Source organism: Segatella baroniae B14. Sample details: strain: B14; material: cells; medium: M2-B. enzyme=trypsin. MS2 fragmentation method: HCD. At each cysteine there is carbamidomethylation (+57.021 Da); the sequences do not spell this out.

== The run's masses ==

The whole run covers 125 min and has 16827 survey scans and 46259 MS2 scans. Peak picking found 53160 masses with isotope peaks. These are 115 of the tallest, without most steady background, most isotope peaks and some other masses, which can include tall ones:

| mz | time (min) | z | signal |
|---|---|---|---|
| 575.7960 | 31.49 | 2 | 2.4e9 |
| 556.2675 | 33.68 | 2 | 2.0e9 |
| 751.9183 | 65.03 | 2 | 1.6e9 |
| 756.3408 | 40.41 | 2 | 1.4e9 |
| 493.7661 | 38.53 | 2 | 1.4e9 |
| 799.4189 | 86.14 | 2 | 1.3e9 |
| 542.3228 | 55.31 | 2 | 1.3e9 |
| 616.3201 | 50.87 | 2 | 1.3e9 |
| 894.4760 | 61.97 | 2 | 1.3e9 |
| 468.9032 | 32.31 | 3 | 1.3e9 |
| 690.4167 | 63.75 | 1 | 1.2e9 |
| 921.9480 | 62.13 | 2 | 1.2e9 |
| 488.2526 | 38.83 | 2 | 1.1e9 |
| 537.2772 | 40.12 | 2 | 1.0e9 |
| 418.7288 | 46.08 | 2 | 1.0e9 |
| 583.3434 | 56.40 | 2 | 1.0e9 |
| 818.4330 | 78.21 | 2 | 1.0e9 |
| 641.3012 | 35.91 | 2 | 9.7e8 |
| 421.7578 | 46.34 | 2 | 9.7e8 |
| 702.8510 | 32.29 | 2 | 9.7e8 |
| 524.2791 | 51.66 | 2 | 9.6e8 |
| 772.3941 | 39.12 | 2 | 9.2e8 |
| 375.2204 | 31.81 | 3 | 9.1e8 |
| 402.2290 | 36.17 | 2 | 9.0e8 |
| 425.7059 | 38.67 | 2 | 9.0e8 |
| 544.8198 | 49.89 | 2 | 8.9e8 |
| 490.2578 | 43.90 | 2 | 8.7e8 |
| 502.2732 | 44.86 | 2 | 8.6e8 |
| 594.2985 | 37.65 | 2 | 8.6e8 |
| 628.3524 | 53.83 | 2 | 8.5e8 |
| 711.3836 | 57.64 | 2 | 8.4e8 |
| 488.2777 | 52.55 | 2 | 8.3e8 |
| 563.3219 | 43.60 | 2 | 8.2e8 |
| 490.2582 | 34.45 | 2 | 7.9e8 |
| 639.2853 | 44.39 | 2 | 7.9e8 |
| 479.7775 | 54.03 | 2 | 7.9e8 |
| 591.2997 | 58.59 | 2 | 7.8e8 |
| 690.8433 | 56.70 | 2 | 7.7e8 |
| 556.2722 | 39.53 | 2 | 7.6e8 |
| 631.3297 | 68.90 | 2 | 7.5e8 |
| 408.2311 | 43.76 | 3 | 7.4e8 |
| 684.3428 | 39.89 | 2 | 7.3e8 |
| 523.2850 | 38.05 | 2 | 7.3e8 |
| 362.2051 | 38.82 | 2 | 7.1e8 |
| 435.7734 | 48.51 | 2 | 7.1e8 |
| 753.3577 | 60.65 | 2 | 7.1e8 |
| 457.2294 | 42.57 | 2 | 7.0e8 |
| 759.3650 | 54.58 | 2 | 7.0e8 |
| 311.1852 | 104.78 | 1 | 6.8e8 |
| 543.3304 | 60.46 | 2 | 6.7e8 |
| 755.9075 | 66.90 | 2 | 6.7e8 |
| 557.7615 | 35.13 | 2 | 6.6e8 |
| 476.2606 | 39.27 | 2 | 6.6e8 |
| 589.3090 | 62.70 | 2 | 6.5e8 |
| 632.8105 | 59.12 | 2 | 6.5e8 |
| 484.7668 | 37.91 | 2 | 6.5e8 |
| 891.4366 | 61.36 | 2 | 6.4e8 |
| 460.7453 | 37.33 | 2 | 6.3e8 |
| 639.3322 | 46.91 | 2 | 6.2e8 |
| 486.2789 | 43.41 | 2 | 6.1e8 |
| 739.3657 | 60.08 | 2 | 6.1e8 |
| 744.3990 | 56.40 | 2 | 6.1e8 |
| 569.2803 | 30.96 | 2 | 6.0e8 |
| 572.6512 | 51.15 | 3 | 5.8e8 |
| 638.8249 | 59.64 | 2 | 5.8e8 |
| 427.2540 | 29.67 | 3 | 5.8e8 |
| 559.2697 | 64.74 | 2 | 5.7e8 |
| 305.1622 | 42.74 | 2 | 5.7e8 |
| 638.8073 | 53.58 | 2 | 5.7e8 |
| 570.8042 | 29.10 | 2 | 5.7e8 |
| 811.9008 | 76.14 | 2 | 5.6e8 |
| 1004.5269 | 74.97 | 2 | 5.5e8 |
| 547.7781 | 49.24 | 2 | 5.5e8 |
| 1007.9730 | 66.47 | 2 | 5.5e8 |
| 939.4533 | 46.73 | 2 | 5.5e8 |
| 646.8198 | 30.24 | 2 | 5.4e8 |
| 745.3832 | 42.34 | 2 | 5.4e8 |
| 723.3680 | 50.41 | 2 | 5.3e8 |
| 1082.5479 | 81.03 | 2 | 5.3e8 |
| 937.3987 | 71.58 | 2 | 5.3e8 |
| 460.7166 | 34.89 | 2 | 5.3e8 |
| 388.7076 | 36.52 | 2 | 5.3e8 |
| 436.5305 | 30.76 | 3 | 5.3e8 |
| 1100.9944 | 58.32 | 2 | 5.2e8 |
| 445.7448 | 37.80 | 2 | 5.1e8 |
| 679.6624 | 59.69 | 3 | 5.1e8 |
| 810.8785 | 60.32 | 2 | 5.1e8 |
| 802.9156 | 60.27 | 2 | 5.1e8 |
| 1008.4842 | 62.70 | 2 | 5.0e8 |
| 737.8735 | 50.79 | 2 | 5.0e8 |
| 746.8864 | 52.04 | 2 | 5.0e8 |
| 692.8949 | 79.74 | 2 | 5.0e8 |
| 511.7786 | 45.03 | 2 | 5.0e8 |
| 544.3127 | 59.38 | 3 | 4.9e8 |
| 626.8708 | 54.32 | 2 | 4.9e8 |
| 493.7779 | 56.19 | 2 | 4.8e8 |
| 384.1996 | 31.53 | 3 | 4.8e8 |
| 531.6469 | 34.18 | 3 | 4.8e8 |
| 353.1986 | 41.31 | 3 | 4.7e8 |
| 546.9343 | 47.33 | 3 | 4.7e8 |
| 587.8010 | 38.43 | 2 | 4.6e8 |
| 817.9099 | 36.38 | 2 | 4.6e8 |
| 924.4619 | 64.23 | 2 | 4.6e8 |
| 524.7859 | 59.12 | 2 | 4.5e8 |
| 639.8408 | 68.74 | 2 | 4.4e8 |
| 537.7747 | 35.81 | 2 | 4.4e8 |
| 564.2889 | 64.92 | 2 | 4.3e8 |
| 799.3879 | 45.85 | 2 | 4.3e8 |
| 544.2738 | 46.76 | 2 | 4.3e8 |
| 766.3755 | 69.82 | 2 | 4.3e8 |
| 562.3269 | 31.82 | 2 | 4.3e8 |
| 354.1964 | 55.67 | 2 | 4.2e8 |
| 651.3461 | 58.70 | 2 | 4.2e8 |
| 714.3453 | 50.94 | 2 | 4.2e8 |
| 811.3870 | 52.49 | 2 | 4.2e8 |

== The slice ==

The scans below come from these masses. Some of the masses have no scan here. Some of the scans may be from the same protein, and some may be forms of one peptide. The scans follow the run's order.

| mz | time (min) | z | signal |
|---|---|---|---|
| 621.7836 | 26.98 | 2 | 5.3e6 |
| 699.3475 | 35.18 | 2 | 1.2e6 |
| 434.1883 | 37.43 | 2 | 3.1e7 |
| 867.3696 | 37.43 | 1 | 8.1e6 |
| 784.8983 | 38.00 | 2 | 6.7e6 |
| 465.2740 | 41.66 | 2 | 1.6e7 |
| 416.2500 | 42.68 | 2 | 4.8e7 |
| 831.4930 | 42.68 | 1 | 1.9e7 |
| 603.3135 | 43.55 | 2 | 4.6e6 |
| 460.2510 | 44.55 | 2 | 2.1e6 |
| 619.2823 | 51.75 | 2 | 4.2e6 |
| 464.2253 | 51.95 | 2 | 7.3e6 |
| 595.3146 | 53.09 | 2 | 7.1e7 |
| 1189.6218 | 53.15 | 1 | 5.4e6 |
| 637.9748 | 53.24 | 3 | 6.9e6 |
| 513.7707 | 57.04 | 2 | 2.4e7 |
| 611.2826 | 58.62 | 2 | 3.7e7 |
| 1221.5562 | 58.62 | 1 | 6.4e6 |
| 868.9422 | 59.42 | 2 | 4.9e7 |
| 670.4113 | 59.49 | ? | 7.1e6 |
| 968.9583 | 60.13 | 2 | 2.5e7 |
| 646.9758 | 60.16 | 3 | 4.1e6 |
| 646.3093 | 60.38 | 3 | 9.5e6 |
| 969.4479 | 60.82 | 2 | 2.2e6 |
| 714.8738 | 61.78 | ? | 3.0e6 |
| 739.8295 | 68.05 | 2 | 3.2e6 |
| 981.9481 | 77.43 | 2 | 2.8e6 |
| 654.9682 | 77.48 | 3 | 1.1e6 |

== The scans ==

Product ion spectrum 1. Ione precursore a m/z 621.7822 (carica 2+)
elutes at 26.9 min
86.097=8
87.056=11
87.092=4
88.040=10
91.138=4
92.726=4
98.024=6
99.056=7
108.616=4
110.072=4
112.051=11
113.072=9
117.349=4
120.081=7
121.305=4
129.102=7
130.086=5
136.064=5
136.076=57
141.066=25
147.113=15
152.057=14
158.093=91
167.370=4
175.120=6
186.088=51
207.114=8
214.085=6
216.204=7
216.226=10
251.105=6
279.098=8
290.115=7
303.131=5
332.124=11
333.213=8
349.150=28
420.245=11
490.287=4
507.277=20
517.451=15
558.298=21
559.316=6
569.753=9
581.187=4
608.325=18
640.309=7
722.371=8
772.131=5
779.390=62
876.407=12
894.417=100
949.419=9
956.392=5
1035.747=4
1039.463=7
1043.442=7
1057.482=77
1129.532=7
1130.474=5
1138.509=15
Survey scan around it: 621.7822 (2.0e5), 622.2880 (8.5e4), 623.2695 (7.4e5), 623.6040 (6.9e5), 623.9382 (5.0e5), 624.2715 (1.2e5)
Candidate peptides: {"NAYDGNTSSSVK": "secure"}
Protein: Uncharacterized protein (PBR_0808, D8E0I3, Segatella baroniae)
Peaks accounted for:
- y9, 894.417
- a2, 158.093
- y10, 1057.482
- y8, 779.390
- imm(Y), 136.076
- b2, 186.088
- b3, 349.150
- y5, 507.277
- y6, 608.325
- y1, 147.113
- y9-18, 876.407
- a1, 87.056
- y4, 420.245
- b3-17, 332.124
- imm(D), 88.040
- y3, 333.213
- YD internal, 279.098
- y7, 722.371
- y10-18, 1039.463
- y1-18, 129.102
- YD-28 internal, 251.105
- y1-17, 130.086
- NTS internal, 303.131

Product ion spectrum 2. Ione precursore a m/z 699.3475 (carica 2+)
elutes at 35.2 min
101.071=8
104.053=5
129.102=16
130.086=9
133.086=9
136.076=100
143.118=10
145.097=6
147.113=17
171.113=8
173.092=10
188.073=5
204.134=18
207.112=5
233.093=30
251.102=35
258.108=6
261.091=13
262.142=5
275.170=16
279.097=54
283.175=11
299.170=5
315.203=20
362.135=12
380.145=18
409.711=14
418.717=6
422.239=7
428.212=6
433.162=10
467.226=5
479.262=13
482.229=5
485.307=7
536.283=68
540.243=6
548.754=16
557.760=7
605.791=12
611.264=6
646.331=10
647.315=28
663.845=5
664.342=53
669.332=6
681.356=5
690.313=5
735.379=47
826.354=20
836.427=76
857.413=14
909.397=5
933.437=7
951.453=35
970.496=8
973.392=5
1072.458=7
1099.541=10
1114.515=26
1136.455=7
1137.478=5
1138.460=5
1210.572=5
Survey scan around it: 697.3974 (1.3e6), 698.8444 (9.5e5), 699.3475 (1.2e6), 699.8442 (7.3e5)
Candidate peptides: {"AVQEITSHVDGNK": "favoured"}
Protein: Uncharacterized protein (PBR_0808, D8E0I3, Segatella baroniae), if the peptide is right
Peaks accounted for:
- y1, 147.113
- y1-18, 129.102
- y8, 857.413
- y11-17^2+, 605.791
- a2, 143.118
- y10, 1099.541
- y1-17, 130.086
- y9, 970.496
- b2, 171.113
- imm(Q), 101.071
- y6, 669.332
- b4, 428.212
- y11-17, 1210.572
- y12^2+, 663.845
- b3, 299.170

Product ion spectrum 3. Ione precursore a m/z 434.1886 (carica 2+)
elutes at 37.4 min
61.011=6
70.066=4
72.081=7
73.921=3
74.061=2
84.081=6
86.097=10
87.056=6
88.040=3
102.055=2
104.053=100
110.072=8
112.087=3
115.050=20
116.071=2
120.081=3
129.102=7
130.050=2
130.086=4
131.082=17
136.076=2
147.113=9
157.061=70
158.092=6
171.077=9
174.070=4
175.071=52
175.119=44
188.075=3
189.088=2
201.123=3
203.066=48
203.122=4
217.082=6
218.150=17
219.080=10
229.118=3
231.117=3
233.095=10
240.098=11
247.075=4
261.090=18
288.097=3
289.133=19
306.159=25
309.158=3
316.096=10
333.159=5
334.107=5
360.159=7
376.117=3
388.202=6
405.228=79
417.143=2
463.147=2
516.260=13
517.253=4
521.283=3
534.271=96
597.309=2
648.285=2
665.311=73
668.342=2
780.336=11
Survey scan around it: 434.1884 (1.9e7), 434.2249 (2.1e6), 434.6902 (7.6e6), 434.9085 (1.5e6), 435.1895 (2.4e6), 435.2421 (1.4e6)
Candidate peptides: {"SDMEVMR": "secure"}
Protein: Glutamate dehydrogenase (PBR_2093, D8DY57, Segatella baroniae)
Peaks accounted for:
- imm(M), 104.053
- y4, 534.271
- y3, 405.228
- y5, 665.311
- a2, 175.071
- b2, 203.066
- y1, 175.119
- y2, 306.159
- y2-17, 289.133
- ME internal, 261.090
- y4-18, 516.260
- y6, 780.336
- DM-28 internal, 219.080
- ME-28 internal, 233.095
- b3-18, 316.096
- MEV internal, 360.159
- imm(V), 72.081
- y1-17, 158.092
- y3-17, 388.202
- b3, 334.107
- y5^2+, 333.159
- DM internal, 247.075
- VM-28 internal, 203.122
- EV internal, 229.118
- VM internal, 231.117
- imm(D), 88.040
- DME internal, 376.117
- imm(R-17), 112.087
- EV-28 internal, 201.123
- imm(E), 102.055
- b4, 463.147
- y5-17, 648.285

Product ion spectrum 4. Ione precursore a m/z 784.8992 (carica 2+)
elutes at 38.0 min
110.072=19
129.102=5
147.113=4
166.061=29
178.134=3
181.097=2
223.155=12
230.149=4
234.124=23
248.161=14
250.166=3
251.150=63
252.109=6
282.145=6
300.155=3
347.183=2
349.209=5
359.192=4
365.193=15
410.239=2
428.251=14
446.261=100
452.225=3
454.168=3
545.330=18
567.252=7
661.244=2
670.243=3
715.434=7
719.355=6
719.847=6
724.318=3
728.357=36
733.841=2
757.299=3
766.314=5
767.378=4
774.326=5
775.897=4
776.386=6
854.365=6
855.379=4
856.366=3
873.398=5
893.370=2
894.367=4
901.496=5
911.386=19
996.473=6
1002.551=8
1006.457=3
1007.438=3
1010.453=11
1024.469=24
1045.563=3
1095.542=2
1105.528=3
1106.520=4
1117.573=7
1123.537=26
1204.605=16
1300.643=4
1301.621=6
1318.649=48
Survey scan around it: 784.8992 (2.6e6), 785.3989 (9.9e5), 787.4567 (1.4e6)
Candidate peptides: {"IHNSDTDAGIVPTTK": "secure"}
Protein: Uncharacterized protein (PBR_0808, D8E0I3, Segatella baroniae)
Peaks accounted for:
- y4, 446.261
- b2, 251.150
- y13, 1318.649
- y14^2+, 728.357
- b11, 1123.537
- b10, 1024.469
- b9, 911.386
- imm(H), 110.072
- y5, 545.330
- y12, 1204.605
- b3, 365.193
- y4-18, 428.251
- y2, 248.161
- a2, 223.155
- y10, 1002.551
- y7, 715.434
- b5, 567.252
- y11, 1117.573
- b8, 854.365
- p-17^2+, 776.386
- HN internal, 252.109
- y14-17^2+, 719.847
- PTT-18 internal, 282.145
- a10, 996.473
- y14-18^2+, 719.355
- y13-17, 1301.621
- y3, 349.209
- y1-18, 129.102
- y9, 901.496
- y1, 147.113
- y2-18, 230.149
- p-18^2+, 775.897
- b11-17, 1106.520
- b9-17, 894.367
- y13-18, 1300.643
- b4, 452.225
- b11-18, 1105.528
- b10-17, 1007.438
- PTT internal, 300.155
- HNSD internal, 454.168
- b10-18, 1006.457
- a11, 1095.542
- b9-18, 893.370
- b3-18, 347.183

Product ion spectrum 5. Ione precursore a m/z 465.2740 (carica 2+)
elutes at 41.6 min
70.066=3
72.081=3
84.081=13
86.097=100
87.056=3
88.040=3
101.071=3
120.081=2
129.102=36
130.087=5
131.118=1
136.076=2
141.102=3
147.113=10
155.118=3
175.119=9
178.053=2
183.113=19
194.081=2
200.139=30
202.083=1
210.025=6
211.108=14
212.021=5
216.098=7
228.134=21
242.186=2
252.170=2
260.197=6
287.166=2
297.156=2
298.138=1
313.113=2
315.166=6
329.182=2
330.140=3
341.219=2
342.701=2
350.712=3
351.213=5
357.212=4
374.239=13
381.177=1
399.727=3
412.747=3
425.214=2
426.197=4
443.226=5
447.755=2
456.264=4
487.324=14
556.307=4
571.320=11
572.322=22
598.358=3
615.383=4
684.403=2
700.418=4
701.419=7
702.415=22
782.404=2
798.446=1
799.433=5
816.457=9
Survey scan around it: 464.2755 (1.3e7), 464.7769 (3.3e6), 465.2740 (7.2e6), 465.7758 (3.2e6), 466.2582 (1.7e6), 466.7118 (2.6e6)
Candidate peptides: {"LNSQINLK": "secure"}
Protein: Uncharacterized protein (PBR_0808, D8E0I3, Segatella baroniae)
Peaks accounted for:
- imm(L/I), 86.097
- y1-18, 129.102
- a2, 200.139
- y6, 702.415
- b2, 228.134
- b2-17, 211.108
- y4, 487.324
- y3, 374.239
- imm(K-17), 84.081
- y1, 147.113
- y7, 816.457
- SQ internal, 216.098
- b3, 315.166
- y2, 260.197
- y7-17, 799.433
- b4, 443.226
- y1-17, 130.087
- y3-17, 357.212
- y5, 615.383
- b5, 556.307
- p-18^2+, 456.264
- b4-17, 426.197
- imm(N), 87.056
- y5-17, 598.358
- y7-18^2+, 399.727
- NSQ internal, 330.140
- imm(Q), 101.071
- SQI internal, 329.182
- y6-18^2+, 342.701
- y2-18, 242.186
- y6-18, 684.403
- b3-18, 297.156
- INL internal, 341.219
- b4-18, 425.214
- y7-18, 798.446
- NS internal, 202.083
- b3-17, 298.138

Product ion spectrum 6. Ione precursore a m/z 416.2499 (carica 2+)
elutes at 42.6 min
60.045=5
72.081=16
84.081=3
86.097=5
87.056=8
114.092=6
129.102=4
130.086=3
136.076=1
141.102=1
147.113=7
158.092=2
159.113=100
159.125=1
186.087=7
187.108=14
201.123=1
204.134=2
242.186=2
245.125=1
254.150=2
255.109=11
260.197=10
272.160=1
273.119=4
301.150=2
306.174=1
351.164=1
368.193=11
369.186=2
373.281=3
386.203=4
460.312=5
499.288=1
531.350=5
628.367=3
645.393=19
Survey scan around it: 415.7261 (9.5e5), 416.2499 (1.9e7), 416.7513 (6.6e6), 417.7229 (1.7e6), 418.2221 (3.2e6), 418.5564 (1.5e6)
Candidate peptides: {"SVNASILK": "secure"}
Protein: Glutamate dehydrogenase (PBR_2093, D8DY57, Segatella baroniae)
Peaks accounted for:
- a2, 159.113
- y6, 645.393
- imm(V), 72.081
- b2, 187.108
- NAS-18 internal, 255.109
- y2, 260.197
- imm(N), 87.056
- NA internal, 186.087
- y1, 147.113
- a1, 60.045
- imm(L/I), 86.097
- y5, 531.350
- y4, 460.312
- y1-18, 129.102
- NAS internal, 273.119
- NASI internal, 386.203
- imm(K-17), 84.081
- y1-17, 130.086
- y6-17, 628.367
- y3, 373.281
- NA-28 internal, 158.092
- ASI-18 internal, 254.150
- b3, 301.150
- y2-18, 242.186
- SI internal, 201.123
- ASI internal, 272.160

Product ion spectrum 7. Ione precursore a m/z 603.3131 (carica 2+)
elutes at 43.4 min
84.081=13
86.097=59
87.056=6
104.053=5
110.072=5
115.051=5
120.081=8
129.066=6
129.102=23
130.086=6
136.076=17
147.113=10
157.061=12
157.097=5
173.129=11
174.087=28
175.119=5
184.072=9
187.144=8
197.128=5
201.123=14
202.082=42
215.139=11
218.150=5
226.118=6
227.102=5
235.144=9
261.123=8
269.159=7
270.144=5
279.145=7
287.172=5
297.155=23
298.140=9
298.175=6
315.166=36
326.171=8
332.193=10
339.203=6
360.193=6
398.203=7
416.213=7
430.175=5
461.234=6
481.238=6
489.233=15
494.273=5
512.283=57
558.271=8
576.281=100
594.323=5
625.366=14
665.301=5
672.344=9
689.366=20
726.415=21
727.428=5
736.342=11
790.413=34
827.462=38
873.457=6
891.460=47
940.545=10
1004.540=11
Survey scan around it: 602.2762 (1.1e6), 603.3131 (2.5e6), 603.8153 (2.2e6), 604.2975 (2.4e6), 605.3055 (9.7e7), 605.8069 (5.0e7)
Candidate peptides: {"NSLTTLPM(ox)GGAK": "secure"}
Protein: Glutamate dehydrogenase (PBR_2093, D8DY57, Segatella baroniae)
Peaks accounted for:
- y6, 576.281
- imm(L/I), 86.097
- y6-64, 512.283
- y9, 891.460
- b2, 202.082
- y9-64, 827.462
- b3, 315.166
- y8, 790.413
- a2, 174.087
- b3-18, 297.155
- y1-18, 129.102
- y8-64, 726.415
- y7, 689.366
- y2-17, 201.123
- y7-64, 625.366
- imm(K-17), 84.081
- y10, 1004.540
- LT internal, 215.139
- y10-64, 940.545
- y4, 332.193
- y1, 147.113
- y7-17, 672.344
- b2-18, 184.072
- b3-17, 298.140
- LT-28 internal, 187.144
- b4-18, 398.203
- b4, 416.213
- GA internal, 129.066
- y9-18, 873.457
- y1-17, 130.086
- a1, 87.056
- imm(M), 104.053
- a3, 287.172
- PM(ox)GGA internal, 430.175
- GG internal, 115.051
- LT-18 internal, 197.128
- y2, 218.150

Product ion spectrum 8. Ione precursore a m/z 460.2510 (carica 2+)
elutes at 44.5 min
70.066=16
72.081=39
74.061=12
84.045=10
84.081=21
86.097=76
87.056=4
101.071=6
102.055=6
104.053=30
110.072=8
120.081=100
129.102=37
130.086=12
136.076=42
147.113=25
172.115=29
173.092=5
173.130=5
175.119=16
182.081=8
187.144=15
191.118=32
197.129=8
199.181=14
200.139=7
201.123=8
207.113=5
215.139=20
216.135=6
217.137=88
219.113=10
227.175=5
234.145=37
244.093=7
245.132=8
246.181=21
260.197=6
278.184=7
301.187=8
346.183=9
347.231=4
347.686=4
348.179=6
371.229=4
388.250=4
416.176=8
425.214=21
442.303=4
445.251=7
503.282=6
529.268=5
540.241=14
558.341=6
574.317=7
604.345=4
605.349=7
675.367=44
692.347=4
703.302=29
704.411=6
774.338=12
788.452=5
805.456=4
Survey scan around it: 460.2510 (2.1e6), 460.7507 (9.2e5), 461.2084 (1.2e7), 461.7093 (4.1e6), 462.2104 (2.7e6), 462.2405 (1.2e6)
Candidate peptides: {"MITADQLK": "secure"}
Protein: Peptide chain release factor 2 (prfB, D8DU80, Segatella baroniae)
Peaks accounted for:
- a2, 217.137
- imm(L/I), 86.097
- y6, 675.367
- y1-18, 129.102
- imm(M), 104.053
- y1, 147.113
- imm(K-17), 84.081
- imm(T), 74.061
- y1-17, 130.086
- imm(Q-17), 84.045
- b3, 346.183
- b2, 245.132
- TADQ internal, 416.176
- y5, 574.317
- y4, 503.282
- y2, 260.197
- imm(Q), 101.071
- y7, 788.452
- y3-17, 371.229
Further peaks fit a co-eluting peptide: FAYDSYR (2+), giving y1 175.119, b2 219.113, y3 425.214, y4 540.241, y5 703.302, y6 774.338

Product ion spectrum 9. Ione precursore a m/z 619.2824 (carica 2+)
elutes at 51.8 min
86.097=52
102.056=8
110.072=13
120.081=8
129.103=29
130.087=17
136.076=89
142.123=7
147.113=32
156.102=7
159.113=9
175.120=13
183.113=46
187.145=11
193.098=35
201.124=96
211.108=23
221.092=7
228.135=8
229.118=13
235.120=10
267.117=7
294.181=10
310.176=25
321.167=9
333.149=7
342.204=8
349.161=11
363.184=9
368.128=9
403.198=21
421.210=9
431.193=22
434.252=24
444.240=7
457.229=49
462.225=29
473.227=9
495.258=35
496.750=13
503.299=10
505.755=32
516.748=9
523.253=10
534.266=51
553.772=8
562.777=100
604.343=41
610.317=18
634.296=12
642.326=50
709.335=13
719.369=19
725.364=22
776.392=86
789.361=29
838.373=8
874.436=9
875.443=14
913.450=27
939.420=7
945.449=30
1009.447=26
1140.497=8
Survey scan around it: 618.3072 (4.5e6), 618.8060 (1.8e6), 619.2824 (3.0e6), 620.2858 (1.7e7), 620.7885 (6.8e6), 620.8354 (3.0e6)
Candidate peptides: {"EVGYM(ox)FGQYK": "secure"}
Protein: Glutamate dehydrogenase (PBR_2093, D8DY57, Segatella baroniae)
Peaks accounted for:
- a2, 201.124
- imm(Y), 136.076
- y5, 642.326
- y4, 495.258
- y1, 147.113
- y8-64, 945.449
- y1-18, 129.103
- y6, 789.361
- y8, 1009.447
- y2, 310.176
- b2-18, 211.108
- y6-64, 725.364
- b4-18, 431.193
- y1-17, 130.087
- b2, 229.118
- GYM(ox) internal, 368.128
- y3-17, 421.210
- a1, 102.056
- imm(F), 120.081

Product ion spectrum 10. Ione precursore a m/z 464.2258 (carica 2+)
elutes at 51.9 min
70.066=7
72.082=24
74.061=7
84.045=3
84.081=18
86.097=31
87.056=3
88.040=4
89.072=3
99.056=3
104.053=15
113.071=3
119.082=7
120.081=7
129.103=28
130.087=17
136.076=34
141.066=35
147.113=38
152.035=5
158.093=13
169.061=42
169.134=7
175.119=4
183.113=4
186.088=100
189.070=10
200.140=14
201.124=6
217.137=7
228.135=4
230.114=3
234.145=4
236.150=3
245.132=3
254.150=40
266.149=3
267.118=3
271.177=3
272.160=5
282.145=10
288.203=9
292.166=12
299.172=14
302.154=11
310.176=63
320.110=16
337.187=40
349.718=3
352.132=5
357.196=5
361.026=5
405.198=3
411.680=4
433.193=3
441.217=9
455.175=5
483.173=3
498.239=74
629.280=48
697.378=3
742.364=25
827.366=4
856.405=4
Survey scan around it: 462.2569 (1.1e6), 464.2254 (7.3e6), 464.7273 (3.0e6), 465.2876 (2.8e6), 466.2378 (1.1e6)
Candidate peptides: {"ANLMGMYK": "secure"}
Protein: Uncharacterized protein (PBR_0808, D8E0I3, Segatella baroniae)
Peaks accounted for:
- b2, 186.088
- y4, 498.239
- y2, 310.176
- y5, 629.280
- b2-17, 169.061
- y1, 147.113
- imm(Y), 136.076
- imm(L/I), 86.097
- y1-18, 129.103
- y6, 742.364
- imm(K-17), 84.081
- y1-17, 130.087
- MGM internal, 320.110
- imm(M), 104.053
- NL-28 internal, 200.140
- b3, 299.172
- a2, 158.093
- y2-18, 292.166
- LMG internal, 302.154
- MG internal, 189.070
- b3-17, 282.145
- y3, 441.217
- LM-28 internal, 217.137
- GMY internal, 352.132
- NL internal, 228.135
- y7, 856.405
- a3, 271.177
- imm(N), 87.056
- MGMY internal, 483.173
- LM internal, 245.132
- LMGM internal, 433.193

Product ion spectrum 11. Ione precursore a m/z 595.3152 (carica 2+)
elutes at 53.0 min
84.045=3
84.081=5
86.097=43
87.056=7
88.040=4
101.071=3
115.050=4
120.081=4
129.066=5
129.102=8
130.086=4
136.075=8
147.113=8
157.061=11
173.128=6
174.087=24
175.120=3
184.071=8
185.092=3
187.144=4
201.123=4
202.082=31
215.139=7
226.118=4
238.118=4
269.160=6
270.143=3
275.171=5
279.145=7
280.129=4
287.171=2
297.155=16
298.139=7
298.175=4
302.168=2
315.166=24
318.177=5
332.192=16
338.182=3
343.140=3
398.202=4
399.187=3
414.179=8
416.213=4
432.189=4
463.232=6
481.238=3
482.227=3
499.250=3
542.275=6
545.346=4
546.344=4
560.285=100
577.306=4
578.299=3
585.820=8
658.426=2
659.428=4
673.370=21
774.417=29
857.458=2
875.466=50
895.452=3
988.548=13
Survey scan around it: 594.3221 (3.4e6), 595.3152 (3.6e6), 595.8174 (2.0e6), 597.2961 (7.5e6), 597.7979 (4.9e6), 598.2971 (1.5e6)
Relative to scan 7, the neutral mass is about 16.00 Da lighter. Shared peaks include scan 7's b2, b3, b4, y1 and y4. Shifted by that mass: that scan's y6 to 560.285, y7 to 673.370, y8 to 774.417, y9 to 875.466, y10 to 988.548.
Candidate peptides: {"NSLTTLPMGGAK": "secure"}
Protein: Glutamate dehydrogenase (PBR_2093, D8DY57, Segatella baroniae)
Peaks accounted for:
- y6, 560.285
- y9, 875.466
- imm(L/I), 86.097
- b2, 202.082
- y8, 774.417
- a2, 174.087
- b3, 315.166
- y7, 673.370
- y4, 332.192
- b3-18, 297.155
- y10, 988.548
- b2-18, 184.071
- y1-18, 129.102
- y1, 147.113
- PMGGA internal, 414.179
- b3-17, 298.139
- a1, 87.056
- LT internal, 215.139
- y5, 463.232
- imm(K-17), 84.081
- GA internal, 129.066
- y3, 275.171
- GG internal, 115.050
- y1-17, 130.086
- y2-17, 201.123
- b4, 416.213
- b4-18, 398.202
- LT-28 internal, 187.144
- PMGG internal, 343.140
- GA-28 internal, 101.071
- b4-17, 399.187
- b5-18, 499.250
- a3, 287.171
- SLT internal, 302.168
- y9-18, 857.458

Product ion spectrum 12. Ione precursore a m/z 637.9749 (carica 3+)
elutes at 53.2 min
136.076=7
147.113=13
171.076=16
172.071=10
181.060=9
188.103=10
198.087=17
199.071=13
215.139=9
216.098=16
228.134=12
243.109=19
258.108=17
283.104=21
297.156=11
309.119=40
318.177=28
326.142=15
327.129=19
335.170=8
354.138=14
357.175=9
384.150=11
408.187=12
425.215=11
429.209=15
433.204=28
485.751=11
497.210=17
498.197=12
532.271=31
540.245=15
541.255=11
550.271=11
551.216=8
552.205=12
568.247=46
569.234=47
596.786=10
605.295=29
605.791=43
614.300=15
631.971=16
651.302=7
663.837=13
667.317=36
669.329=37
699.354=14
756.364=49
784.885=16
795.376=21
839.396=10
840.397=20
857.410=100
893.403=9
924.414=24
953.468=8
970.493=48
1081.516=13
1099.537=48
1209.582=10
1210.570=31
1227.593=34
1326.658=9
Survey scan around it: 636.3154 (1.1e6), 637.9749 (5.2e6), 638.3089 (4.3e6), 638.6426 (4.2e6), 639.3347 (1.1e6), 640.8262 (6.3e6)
Candidate peptides: {"QSQGNAVQEITSHVDGNK": "secure"}
Protein: Uncharacterized protein (PBR_0808, D8E0I3, Segatella baroniae)
Peaks accounted for:
- y8, 857.410
- y7, 756.364
- y10, 1099.537
- y9, 970.493
- b6-17, 569.234
- b6-18, 568.247
- y11-17^2+, 605.791
- y6, 669.329
- b7-18, 667.317
- y11, 1227.593
- y11-17, 1210.570
- y5, 532.271
- y11-18^2+, 605.295
- y4, 433.204
- y3, 318.177
- b9-18, 924.414
- b8-18, 795.376
- b3-17, 327.129
- GNA internal, 243.109
- b2-18, 198.087
- QE internal, 258.108
- b5-18, 497.210
- b2, 216.098
- p-18^3+, 631.971
- y15^2+, 784.885
- y11^2+, 614.300
- y8^2+, 429.209
- b3-18, 326.142
- y13^2+, 699.354
- y12^2+, 663.837
- y10-18, 1081.516
- b2-17, 199.071
- y1, 147.113
- b5-17, 498.197
- VQ internal, 228.134
- b4-17, 384.150
- y9^2+, 485.751
- TSHV internal, 425.215
- y10^2+, 550.271
- a2, 188.103
- GN internal, 172.071
- y11-18, 1209.582
- y8-18, 839.396
- VQE internal, 357.175
- y12, 1326.658
- IT internal, 215.139
- y9-17, 953.468
- y6^2+, 335.170

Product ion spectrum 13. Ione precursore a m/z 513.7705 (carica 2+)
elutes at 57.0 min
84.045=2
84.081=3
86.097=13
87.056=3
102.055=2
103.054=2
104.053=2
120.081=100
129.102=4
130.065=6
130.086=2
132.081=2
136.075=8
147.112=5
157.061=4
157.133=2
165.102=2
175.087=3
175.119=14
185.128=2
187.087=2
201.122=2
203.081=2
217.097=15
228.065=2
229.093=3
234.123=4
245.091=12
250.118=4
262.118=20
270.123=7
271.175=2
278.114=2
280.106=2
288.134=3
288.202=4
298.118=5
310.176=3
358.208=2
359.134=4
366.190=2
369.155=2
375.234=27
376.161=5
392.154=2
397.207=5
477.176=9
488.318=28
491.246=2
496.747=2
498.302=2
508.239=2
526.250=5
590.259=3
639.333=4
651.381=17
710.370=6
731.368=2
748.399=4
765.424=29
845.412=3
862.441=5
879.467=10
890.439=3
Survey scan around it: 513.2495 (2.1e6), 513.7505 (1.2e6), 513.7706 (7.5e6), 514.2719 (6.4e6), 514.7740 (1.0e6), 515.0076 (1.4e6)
Candidate peptides: {"FNNYLSIR": "secure"}
Protein: Uncharacterized protein (PBR_0808, D8E0I3, Segatella baroniae)
Peaks accounted for:
- imm(F), 120.081
- y6, 765.424
- y4, 488.318
- y3, 375.234
- b2, 262.118
- y5, 651.381
- y1, 175.119
- imm(L/I), 86.097
- b2-17, 245.091
- y7, 879.467
- imm(Y), 136.075
- y7-17, 862.441
- b3, 376.161
- a2, 234.123
- y6-17, 748.399
- b3-17, 359.134
- y2, 288.202
- NY-28 internal, 250.118
- NN internal, 229.093
- imm(N), 87.056
- LS internal, 201.122
- y2-17, 271.175
- y3-17, 358.208
- NY internal, 278.114
- NNY internal, 392.154

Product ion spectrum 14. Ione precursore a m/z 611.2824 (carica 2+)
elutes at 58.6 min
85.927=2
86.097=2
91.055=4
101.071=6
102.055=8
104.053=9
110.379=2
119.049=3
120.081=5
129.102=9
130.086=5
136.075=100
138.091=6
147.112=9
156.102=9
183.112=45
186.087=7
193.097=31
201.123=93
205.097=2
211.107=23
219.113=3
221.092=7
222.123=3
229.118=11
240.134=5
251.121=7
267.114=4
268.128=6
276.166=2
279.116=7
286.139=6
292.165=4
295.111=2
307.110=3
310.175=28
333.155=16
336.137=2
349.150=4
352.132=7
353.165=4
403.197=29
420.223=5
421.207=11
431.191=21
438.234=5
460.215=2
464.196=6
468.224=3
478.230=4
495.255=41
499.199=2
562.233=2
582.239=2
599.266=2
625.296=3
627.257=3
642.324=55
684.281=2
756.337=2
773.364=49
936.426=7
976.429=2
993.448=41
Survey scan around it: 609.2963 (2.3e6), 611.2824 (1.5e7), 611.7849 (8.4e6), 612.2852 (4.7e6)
Against scan 9, this peptide measures about 16.00 Da lighter. The peaks in common include scan 9's b2, y1, y2, y4 and y5. Shifted by that mass: that scan's y6 to 773.364, y8 to 993.448.
Candidate peptides: {"EVGYMFGQYK": "secure"}
Protein: Glutamate dehydrogenase (PBR_2093, D8DY57, Segatella baroniae)
Peaks accounted for:
- imm(Y), 136.075
- a2, 201.123
- y5, 642.324
- y6, 773.364
- y8, 993.448
- y4, 495.255
- GY-28 internal, 193.097
- y2, 310.175
- b2-18, 211.107
- b4-18, 431.191
- FGQ internal, 333.155
- y3-17, 421.207
- b2, 229.118
- y1-18, 129.102
- imm(M), 104.053
- y1, 147.112
- a1, 102.055
- GY internal, 221.092
- GYM internal, 352.132
- GQ internal, 186.087
- y7, 936.426
- MF-28 internal, 251.121
- MF internal, 279.116
- b3-18, 268.128
- MFGQ internal, 464.196
- imm(Q), 101.071
- b3, 286.139
- y3, 438.234
- imm(F), 120.081
- y3-18, 420.223
- y1-17, 130.086
- y2-18, 292.165
- YM-28 internal, 267.114
- y4-17, 478.230
- GQY internal, 349.150
- y5-17, 625.296
- y6-17, 756.337
- b5-18, 562.233
- MFG internal, 336.137
- GYMF internal, 499.199
- y8-17, 976.429
- YM internal, 295.111
- FG internal, 205.097

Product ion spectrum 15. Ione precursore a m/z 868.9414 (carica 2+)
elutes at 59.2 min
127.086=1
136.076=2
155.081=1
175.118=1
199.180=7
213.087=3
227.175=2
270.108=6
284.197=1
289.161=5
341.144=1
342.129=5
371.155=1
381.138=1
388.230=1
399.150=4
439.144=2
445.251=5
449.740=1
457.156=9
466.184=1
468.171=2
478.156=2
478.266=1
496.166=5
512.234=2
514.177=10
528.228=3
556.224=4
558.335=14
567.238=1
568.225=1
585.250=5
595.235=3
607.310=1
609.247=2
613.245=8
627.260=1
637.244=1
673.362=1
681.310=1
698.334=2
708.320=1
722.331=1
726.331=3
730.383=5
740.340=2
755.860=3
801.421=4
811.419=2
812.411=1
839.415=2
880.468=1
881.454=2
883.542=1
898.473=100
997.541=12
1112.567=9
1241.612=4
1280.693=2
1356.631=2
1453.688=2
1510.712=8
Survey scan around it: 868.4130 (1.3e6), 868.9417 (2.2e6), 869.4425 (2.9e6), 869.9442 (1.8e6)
Candidate peptides: {"LIGPDEDVPAGDIGVGGR": "secure"}
Protein: Glutamate dehydrogenase (PBR_2093, D8DY57, Segatella baroniae)
Peaks accounted for:
- y10, 898.473
- y6, 558.335
- y11, 997.541
- PDED internal, 457.156
- y12, 1112.567
- y16, 1510.712
- a2, 199.180
- GPD internal, 270.108
- y5, 445.251
- PDE internal, 342.129
- y3, 289.161
- y8, 730.383
- GPDE internal, 399.150
- y9, 801.421
- y13, 1241.612
- PDEDV internal, 556.224
- PD internal, 213.087
- y16^2+, 755.860
- b8, 839.415
- y14, 1356.631
- b2, 227.175
- y10-17, 881.454
- y15, 1453.688
- b7, 740.340
- a8, 811.419
- y10^2+, 449.740
- y7, 673.362
- b7-18, 722.331
- y10-18, 880.468
- y4, 388.230
- b3, 284.197
- GP-28 internal, 127.086
- GP internal, 155.081
- y1, 175.118
- b6-18, 607.310
- b5-18, 478.266
- PAGD internal, 341.144

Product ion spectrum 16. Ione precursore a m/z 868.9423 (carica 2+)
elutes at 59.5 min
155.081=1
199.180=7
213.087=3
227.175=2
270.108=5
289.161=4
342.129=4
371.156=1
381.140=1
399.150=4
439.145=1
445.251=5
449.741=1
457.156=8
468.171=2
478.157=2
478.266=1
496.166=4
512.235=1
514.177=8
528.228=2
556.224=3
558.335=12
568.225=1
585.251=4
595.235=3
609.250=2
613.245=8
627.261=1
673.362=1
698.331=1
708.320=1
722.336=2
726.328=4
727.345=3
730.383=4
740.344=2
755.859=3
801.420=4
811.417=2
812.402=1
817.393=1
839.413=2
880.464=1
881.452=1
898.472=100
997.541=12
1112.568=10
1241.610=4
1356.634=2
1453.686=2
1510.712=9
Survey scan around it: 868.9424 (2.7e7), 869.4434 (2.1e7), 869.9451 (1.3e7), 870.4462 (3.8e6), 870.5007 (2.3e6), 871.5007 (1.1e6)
Same precursor as scan 15 and at about the same time. The peaks in common include that scan's y10^2+, y11, y12, y13, y14, y15, y16 and y16^2+.
Candidate peptides: {"LIGPDEDVPAGDIGVGGR": "secure"}
Protein: Glutamate dehydrogenase (PBR_2093, D8DY57, Segatella baroniae)
Peaks accounted for:
- y10, 898.472
- y11, 997.541
- y6, 558.335
- y12, 1112.568
- y16, 1510.712
- PDED internal, 457.156
- a2, 199.180
- GPD internal, 270.108
- y5, 445.251
- y13, 1241.610
- PDE internal, 342.129
- y3, 289.161
- y8, 730.383
- GPDE internal, 399.150
- y9, 801.420
- y16^2+, 755.859
- PDEDV internal, 556.224
- y15^2+, 727.345
- PD internal, 213.087
- y14, 1356.634
- b8, 839.413
- y15, 1453.686
- b2, 227.175
- b7, 740.344
- b7-18, 722.336
- a8, 811.417
- y10-17, 881.452
- y10-18, 880.464
- y7, 673.362
- y10^2+, 449.741
- y17^2+, 812.402
- GP internal, 155.081
- b5-18, 478.266

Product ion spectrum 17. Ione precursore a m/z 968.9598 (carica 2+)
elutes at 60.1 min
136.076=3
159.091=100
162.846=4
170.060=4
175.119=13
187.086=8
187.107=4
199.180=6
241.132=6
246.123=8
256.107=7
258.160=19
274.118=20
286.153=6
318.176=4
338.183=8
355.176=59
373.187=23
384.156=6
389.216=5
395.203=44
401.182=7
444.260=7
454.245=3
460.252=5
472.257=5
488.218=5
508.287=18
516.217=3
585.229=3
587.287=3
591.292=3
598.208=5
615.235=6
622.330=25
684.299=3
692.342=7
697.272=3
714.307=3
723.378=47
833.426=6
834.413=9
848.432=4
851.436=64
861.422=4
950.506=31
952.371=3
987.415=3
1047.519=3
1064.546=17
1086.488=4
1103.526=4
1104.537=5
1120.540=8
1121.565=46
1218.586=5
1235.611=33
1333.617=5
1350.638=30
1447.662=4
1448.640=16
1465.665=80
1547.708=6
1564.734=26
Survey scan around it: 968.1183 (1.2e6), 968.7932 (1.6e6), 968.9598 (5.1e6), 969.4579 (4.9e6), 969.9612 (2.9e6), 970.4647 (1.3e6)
Candidate peptides: {"VSWVDDNGNVQTNLGYR": "secure"}
Protein: Glutamate dehydrogenase (PBR_2093, D8DY57, Segatella baroniae)
Peaks accounted for:
- imm(W), 159.091
- y13, 1465.665
- y7, 851.436
- b3-18, 355.176
- y6, 723.378
- y10, 1121.565
- y3, 395.203
- y11, 1235.611
- y8, 950.506
- y12, 1350.638
- y14, 1564.734
- y5, 622.330
- b3, 373.187
- SW internal, 274.118
- WV-28 internal, 258.160
- y4, 508.287
- y9, 1064.546
- y13-17, 1448.640
- y1, 175.119
- y7-17, 834.413
- SW-28 internal, 246.123
- y2, 338.183
- SW-18 internal, 256.107
- a4, 444.260
- WVD internal, 401.182
- y7-18, 833.426
- WV internal, 286.153
- y14-17, 1547.708
- y11-17, 1218.586
- y12-17, 1333.617
- y10-17, 1104.537
- b4, 472.257
- y13-18, 1447.662
- b10, 1086.488
- b2, 187.107
- b4-18, 454.245
- b5, 587.287
- b9, 987.415
- imm(Y), 136.076
- b6-18, 684.299
- y9-17, 1047.519
Further peaks fit a co-eluting peptide: IIQSDDTSLSGNYM(ox)QIGNTGVTMAANGK (3+), giving y3 318.176, y4 389.216, y5 460.252, y6 591.292, y7 692.342, y9 848.432, y12 1120.540

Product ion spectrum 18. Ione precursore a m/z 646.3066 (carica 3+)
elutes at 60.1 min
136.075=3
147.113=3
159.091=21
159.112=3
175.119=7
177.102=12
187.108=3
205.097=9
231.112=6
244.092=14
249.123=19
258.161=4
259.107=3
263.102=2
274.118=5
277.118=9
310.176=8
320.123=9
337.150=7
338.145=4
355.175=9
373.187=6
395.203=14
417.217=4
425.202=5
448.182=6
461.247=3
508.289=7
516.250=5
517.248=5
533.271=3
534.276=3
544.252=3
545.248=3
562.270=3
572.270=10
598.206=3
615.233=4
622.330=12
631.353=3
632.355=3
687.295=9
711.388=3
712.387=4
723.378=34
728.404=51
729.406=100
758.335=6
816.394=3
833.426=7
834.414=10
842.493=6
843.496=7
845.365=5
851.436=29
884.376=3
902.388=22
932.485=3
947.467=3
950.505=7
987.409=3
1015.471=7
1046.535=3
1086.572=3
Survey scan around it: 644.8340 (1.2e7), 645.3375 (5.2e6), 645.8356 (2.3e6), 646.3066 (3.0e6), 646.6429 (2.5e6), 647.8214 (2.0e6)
Same neutral mass as scan 17, in a different charge state and at about the same time. Shared peaks include scan 17's b9, y1, y3, y4, y5, y6, y7 and y8.
Candidate peptides: {"VSWVDDNGNVQTNLGYR": "secure"}
Protein: Glutamate dehydrogenase (PBR_2093, D8DY57, Segatella baroniae)
Peaks accounted for:
- y6, 723.378
- y7, 851.436
- imm(W), 159.091
- y3, 395.203
- y5, 622.330
- y7-17, 834.414
- b3-18, 355.175
- y1, 175.119
- y4, 508.289
- y8, 950.505
- y7-18, 833.426
- b3, 373.187
- y7-18^2+, 417.217
- b2, 187.108
- b9, 987.409
- imm(Y), 136.075
- y8-18, 932.485
- y9-18, 1046.535
- a2, 159.112
Further peaks fit a co-eluting peptide: EFIGSADFDYK (2+), giving y1 147.113, b2 277.118, y2 310.176, y3 425.202, y4 572.270, y5 687.295, y6 758.335, y7 845.365, y8 902.388, y9 1015.471

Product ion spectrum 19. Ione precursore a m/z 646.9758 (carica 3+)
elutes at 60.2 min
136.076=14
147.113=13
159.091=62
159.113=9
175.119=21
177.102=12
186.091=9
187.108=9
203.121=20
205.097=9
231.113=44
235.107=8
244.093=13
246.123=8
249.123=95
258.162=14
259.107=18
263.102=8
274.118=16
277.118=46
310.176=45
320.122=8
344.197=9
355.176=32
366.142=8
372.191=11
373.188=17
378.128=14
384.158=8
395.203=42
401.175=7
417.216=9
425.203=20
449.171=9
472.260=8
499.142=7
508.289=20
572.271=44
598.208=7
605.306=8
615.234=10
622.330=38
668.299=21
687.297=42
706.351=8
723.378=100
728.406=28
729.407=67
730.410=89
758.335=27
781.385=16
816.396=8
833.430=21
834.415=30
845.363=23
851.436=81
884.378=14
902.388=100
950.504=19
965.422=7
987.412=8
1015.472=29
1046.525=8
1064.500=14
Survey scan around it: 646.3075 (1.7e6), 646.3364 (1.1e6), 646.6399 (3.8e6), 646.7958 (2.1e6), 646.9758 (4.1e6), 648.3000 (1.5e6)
Candidate peptides: {"VSWVDDNGNVQTNLGYR as its M+2 isotope": "probable", "VSWVDDN(deam)GNVQTNLGYR as its M+1 isotope": "outside chance"}
Deamidation and a 13C precursor both add about 1 Da.
Protein: Glutamate dehydrogenase (PBR_2093, D8DY57, Segatella baroniae)
Peaks accounted for under the best match:
- y6, 723.378
- y7, 851.436
- imm(W), 159.091
- y3, 395.203
- y5, 622.330
- b3-18, 355.176
- y7-17, 834.415
- y1, 175.119
- y7-18, 833.430
- y4, 508.289
- y8, 950.504
- b3, 373.188
- imm(Y), 136.076
- b2, 187.108
- a2, 159.113
- y7-18^2+, 417.216
- b4, 472.260
- y6-17, 706.351
- y5-17, 605.306
- b9, 987.412

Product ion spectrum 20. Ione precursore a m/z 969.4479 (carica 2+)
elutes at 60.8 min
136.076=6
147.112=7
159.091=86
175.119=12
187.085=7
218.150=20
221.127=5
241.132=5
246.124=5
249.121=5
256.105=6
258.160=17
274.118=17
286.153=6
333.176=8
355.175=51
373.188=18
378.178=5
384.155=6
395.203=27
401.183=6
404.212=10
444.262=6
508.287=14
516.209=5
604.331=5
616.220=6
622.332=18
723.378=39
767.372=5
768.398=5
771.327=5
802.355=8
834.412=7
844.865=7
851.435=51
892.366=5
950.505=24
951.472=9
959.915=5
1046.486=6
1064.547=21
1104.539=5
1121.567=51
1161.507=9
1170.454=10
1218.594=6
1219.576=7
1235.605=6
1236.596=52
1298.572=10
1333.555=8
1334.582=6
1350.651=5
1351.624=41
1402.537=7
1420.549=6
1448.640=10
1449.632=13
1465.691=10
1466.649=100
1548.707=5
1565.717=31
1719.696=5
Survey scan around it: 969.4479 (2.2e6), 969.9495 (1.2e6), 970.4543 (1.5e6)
Against scan 17, the neutral mass is about 0.98 Da heavier. The peaks in common include scan 17's y3, y4, y5, y6, y7, y8, y9 and y10. Shifted by that mass: that scan's y11 to 1236.596, y12 to 1351.624, y13 to 1466.649, y14 to 1565.717.
Candidate peptides: {"VSWVDDN(deam)GNVQTNLGYR": "secure"}
Protein: Glutamate dehydrogenase (PBR_2093, D8DY57, Segatella baroniae)
Peaks accounted for:
- y13, 1466.649
- imm(W), 159.091
- y11, 1236.596
- b3-18, 355.175
- y7, 851.435
- y10, 1121.567
- y12, 1351.624
- y6, 723.378
- y14, 1565.717
- y3, 395.203
- y8, 950.505
- y9, 1064.547
- b3, 373.188
- y5, 622.332
- WV-28 internal, 258.160
- SW internal, 274.118
- y4, 508.287
- y13-17, 1449.632
- y1, 175.119
- y13-18, 1448.640
- b12-18, 1298.572
- y7-17, 834.412
- y11-17, 1219.576
- WV internal, 286.153
- imm(Y), 136.076
- y11-18, 1218.594
- WVD internal, 401.183
- SW-28 internal, 246.124
- y10-17, 1104.539
- y3-17, 378.178
- WVDD internal, 516.209

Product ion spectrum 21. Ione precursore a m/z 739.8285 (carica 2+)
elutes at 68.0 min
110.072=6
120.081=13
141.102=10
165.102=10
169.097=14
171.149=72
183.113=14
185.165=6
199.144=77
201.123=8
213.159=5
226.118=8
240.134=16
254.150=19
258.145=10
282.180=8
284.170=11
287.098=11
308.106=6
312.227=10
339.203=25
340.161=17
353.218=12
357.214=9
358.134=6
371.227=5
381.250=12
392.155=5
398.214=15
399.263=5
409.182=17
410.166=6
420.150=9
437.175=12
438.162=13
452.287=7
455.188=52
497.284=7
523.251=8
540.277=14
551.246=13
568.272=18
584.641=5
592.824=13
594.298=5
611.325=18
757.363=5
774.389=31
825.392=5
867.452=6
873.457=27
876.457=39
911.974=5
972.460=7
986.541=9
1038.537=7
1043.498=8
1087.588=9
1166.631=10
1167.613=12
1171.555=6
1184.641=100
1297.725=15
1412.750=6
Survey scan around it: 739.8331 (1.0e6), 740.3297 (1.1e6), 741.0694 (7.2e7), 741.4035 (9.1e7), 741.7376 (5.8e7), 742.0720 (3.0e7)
Candidate peptides: {"FCQAFMNELYR": "probable"}
Protein: Glutamate dehydrogenase (PBR_2093, D8DY57, Segatella baroniae)
Peaks accounted for:
- imm(F), 120.081
- y8, 1043.498
- y7, 972.460
- y9, 1171.555
- b2, 308.106
- y6, 825.392

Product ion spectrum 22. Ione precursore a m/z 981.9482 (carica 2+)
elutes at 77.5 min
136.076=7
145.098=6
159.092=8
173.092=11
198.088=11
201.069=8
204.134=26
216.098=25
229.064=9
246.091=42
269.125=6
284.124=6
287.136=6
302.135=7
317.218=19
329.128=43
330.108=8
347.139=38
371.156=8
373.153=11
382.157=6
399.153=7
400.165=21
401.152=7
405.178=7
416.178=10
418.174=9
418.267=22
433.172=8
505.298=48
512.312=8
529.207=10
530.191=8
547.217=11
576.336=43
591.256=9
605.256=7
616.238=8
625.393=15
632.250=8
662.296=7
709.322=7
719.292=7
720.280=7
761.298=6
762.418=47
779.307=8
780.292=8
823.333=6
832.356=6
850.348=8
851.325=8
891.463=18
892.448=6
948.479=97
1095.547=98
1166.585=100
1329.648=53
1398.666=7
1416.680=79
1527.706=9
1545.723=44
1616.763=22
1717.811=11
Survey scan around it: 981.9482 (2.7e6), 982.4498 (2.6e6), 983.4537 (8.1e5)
Candidate peptides: {"MNTAESYAFGEWASTLGK": "secure"}
Protein: Uncharacterized protein (PBR_0808, D8E0I3, Segatella baroniae)
Peaks accounted for:
- y11, 1166.585
- y10, 1095.547
- y9, 948.479
- y13, 1416.680
- y12, 1329.648
- y5, 505.298
- y7, 762.418
- y14, 1545.723
- y6, 576.336
- b3-18, 329.128
- b2, 246.091
- b3, 347.139
- y2, 204.134
- NT internal, 216.098
- y4, 418.267
- y15, 1616.763
- b4-18, 400.165
- y3, 317.218
- y8, 891.463
- NT-18 internal, 198.088
- TA internal, 173.092
- y16, 1717.811
- GEW internal, 373.153
- b5, 547.217
- b5-18, 529.207
- NTAE internal, 416.178
- y14-18, 1527.706
- b2-17, 229.064
- b4, 418.174
- b6-18, 616.238
- b7-18, 779.307
- imm(W), 159.092
- b8-18, 850.348
- b5-17, 530.191
- b8-17, 851.325
- b3-17, 330.108
- b7-17, 780.292
- TAE internal, 302.135
- imm(Y), 136.076
- b4-17, 401.152
- y13-18, 1398.666
- AFGE internal, 405.178
- NTA internal, 287.136
- NTA-18 internal, 269.125
- TAE-18 internal, 284.124
- TA-28 internal, 145.098

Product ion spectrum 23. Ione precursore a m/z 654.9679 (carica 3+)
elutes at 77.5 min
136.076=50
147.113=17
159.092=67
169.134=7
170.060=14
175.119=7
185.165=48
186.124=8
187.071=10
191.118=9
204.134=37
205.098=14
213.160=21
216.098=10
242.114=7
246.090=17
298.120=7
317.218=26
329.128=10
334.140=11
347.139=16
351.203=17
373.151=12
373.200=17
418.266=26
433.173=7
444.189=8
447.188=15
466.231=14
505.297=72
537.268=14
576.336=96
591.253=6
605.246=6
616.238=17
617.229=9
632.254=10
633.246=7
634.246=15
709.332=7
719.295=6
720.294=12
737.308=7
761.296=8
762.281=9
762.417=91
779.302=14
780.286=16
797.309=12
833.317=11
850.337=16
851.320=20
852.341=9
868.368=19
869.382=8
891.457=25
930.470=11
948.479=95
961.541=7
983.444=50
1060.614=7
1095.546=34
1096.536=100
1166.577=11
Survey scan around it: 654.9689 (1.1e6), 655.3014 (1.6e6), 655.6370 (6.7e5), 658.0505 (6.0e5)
Same neutral mass as scan 22, in a different charge state and at about the same time. The peaks in common include that scan's y4, y5, y6, y7, y8, y9, y10 and y11.
Candidate peptides: {"MNTAESYAFGEWASTLGK": "secure"}
Protein: Uncharacterized protein (PBR_0808, D8E0I3, Segatella baroniae)
Peaks accounted for:
- y6, 576.336
- y9, 948.479
- y7, 762.417
- y5, 505.297
- imm(W), 159.092
- imm(Y), 136.076
- y2, 204.134
- y10, 1095.546
- y4, 418.266
- y3, 317.218
- y8, 891.457
- b8-17, 851.320
- b2, 246.090
- b6-18, 616.238
- y1, 147.113
- y7-17^2+, 373.200
- b7-17, 780.286
- b8-18, 850.337
- b3, 347.139
- b6, 634.246
- FG internal, 205.098
- b7-18, 779.302
- y9-17^2+, 466.231
- b7, 797.309
- GEW internal, 373.151
- y9-18, 930.470
- FGE internal, 334.140
- y11, 1166.577
- NT internal, 216.098
- b3-18, 329.128
- GE internal, 187.071
- b6-17, 617.229
- y2-18, 186.124
- GEWA internal, 444.189

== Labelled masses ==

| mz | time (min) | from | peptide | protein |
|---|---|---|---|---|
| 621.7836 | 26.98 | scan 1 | NAYDGNTSSSVK | Uncharacterized protein (D8E0I3) |
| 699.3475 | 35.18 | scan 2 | AVQEITSHVDGNK (uncertain) | Uncharacterized protein (D8E0I3), if the peptide is right |
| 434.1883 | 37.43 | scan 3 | SDMEVMR | Glutamate dehydrogenase (D8DY57) |
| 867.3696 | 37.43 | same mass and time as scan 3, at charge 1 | SDMEVMR | Glutamate dehydrogenase (D8DY57) |
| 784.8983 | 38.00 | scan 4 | IHNSDTDAGIVPTTK | Uncharacterized protein (D8E0I3) |
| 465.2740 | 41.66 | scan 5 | LNSQINLK | Uncharacterized protein (D8E0I3) |
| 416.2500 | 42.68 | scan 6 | SVNASILK | Glutamate dehydrogenase (D8DY57) |
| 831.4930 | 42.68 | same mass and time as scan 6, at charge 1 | SVNASILK | Glutamate dehydrogenase (D8DY57) |
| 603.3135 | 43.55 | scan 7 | NSLTTLPM(ox)GGAK | Glutamate dehydrogenase (D8DY57) |
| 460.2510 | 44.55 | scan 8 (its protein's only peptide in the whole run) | MITADQLK | prfB (rests on one peptide) |
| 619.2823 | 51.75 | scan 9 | EVGYM(ox)FGQYK | Glutamate dehydrogenase (D8DY57) |
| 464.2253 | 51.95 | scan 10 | ANLMGMYK | Uncharacterized protein (D8E0I3) |
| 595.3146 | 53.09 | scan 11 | NSLTTLPMGGAK | Glutamate dehydrogenase (D8DY57) |
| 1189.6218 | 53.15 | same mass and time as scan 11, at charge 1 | NSLTTLPMGGAK | Glutamate dehydrogenase (D8DY57) |
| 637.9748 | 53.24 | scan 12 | QSQGNAVQEITSHVDGNK | Uncharacterized protein (D8E0I3) |
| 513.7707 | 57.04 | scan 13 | FNNYLSIR | Uncharacterized protein (D8E0I3) |
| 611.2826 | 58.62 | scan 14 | EVGYMFGQYK | Glutamate dehydrogenase (D8DY57) |
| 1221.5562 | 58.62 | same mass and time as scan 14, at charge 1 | EVGYMFGQYK | Glutamate dehydrogenase (D8DY57) |
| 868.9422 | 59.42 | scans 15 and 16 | LIGPDEDVPAGDIGVGGR | Glutamate dehydrogenase (D8DY57) |
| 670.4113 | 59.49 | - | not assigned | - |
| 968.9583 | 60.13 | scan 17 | VSWVDDNGNVQTNLGYR | Glutamate dehydrogenase (D8DY57) |
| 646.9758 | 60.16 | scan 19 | VSWVDDNGNVQTNLGYR as its M+2 isotope | Glutamate dehydrogenase (D8DY57) |
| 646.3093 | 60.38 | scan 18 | VSWVDDNGNVQTNLGYR | Glutamate dehydrogenase (D8DY57) |
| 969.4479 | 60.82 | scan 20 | VSWVDDN(deam)GNVQTNLGYR | Glutamate dehydrogenase (D8DY57) |
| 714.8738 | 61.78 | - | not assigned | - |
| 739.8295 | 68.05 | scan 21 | FCQAFMNELYR | Glutamate dehydrogenase (D8DY57) |
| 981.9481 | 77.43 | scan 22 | MNTAESYAFGEWASTLGK | Uncharacterized protein (D8E0I3) |
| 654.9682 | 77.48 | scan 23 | MNTAESYAFGEWASTLGK | Uncharacterized protein (D8E0I3) |

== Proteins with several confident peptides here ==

- Scans 1, 4, 5, 10, 12, 13, 22 and 23: 7 peptides of Uncharacterized protein (PBR_0808, D8E0I3, Segatella baroniae). These scans cover residues 388-405, 436-465, 501-508, 600-607, 644-651 and 750-764 of its 764 residues. Scan 2 may belong here too.
- Scans 3, 6, 7, 9, 11, 14, 15, 16, 17, 18, 19, 20 and 21: 7 peptides of Glutamate dehydrogenase (PBR_2093, D8DY57, Segatella baroniae). These scans cover residues 61-77, 96-103, 113-124 and 135-180 of its 444 residues.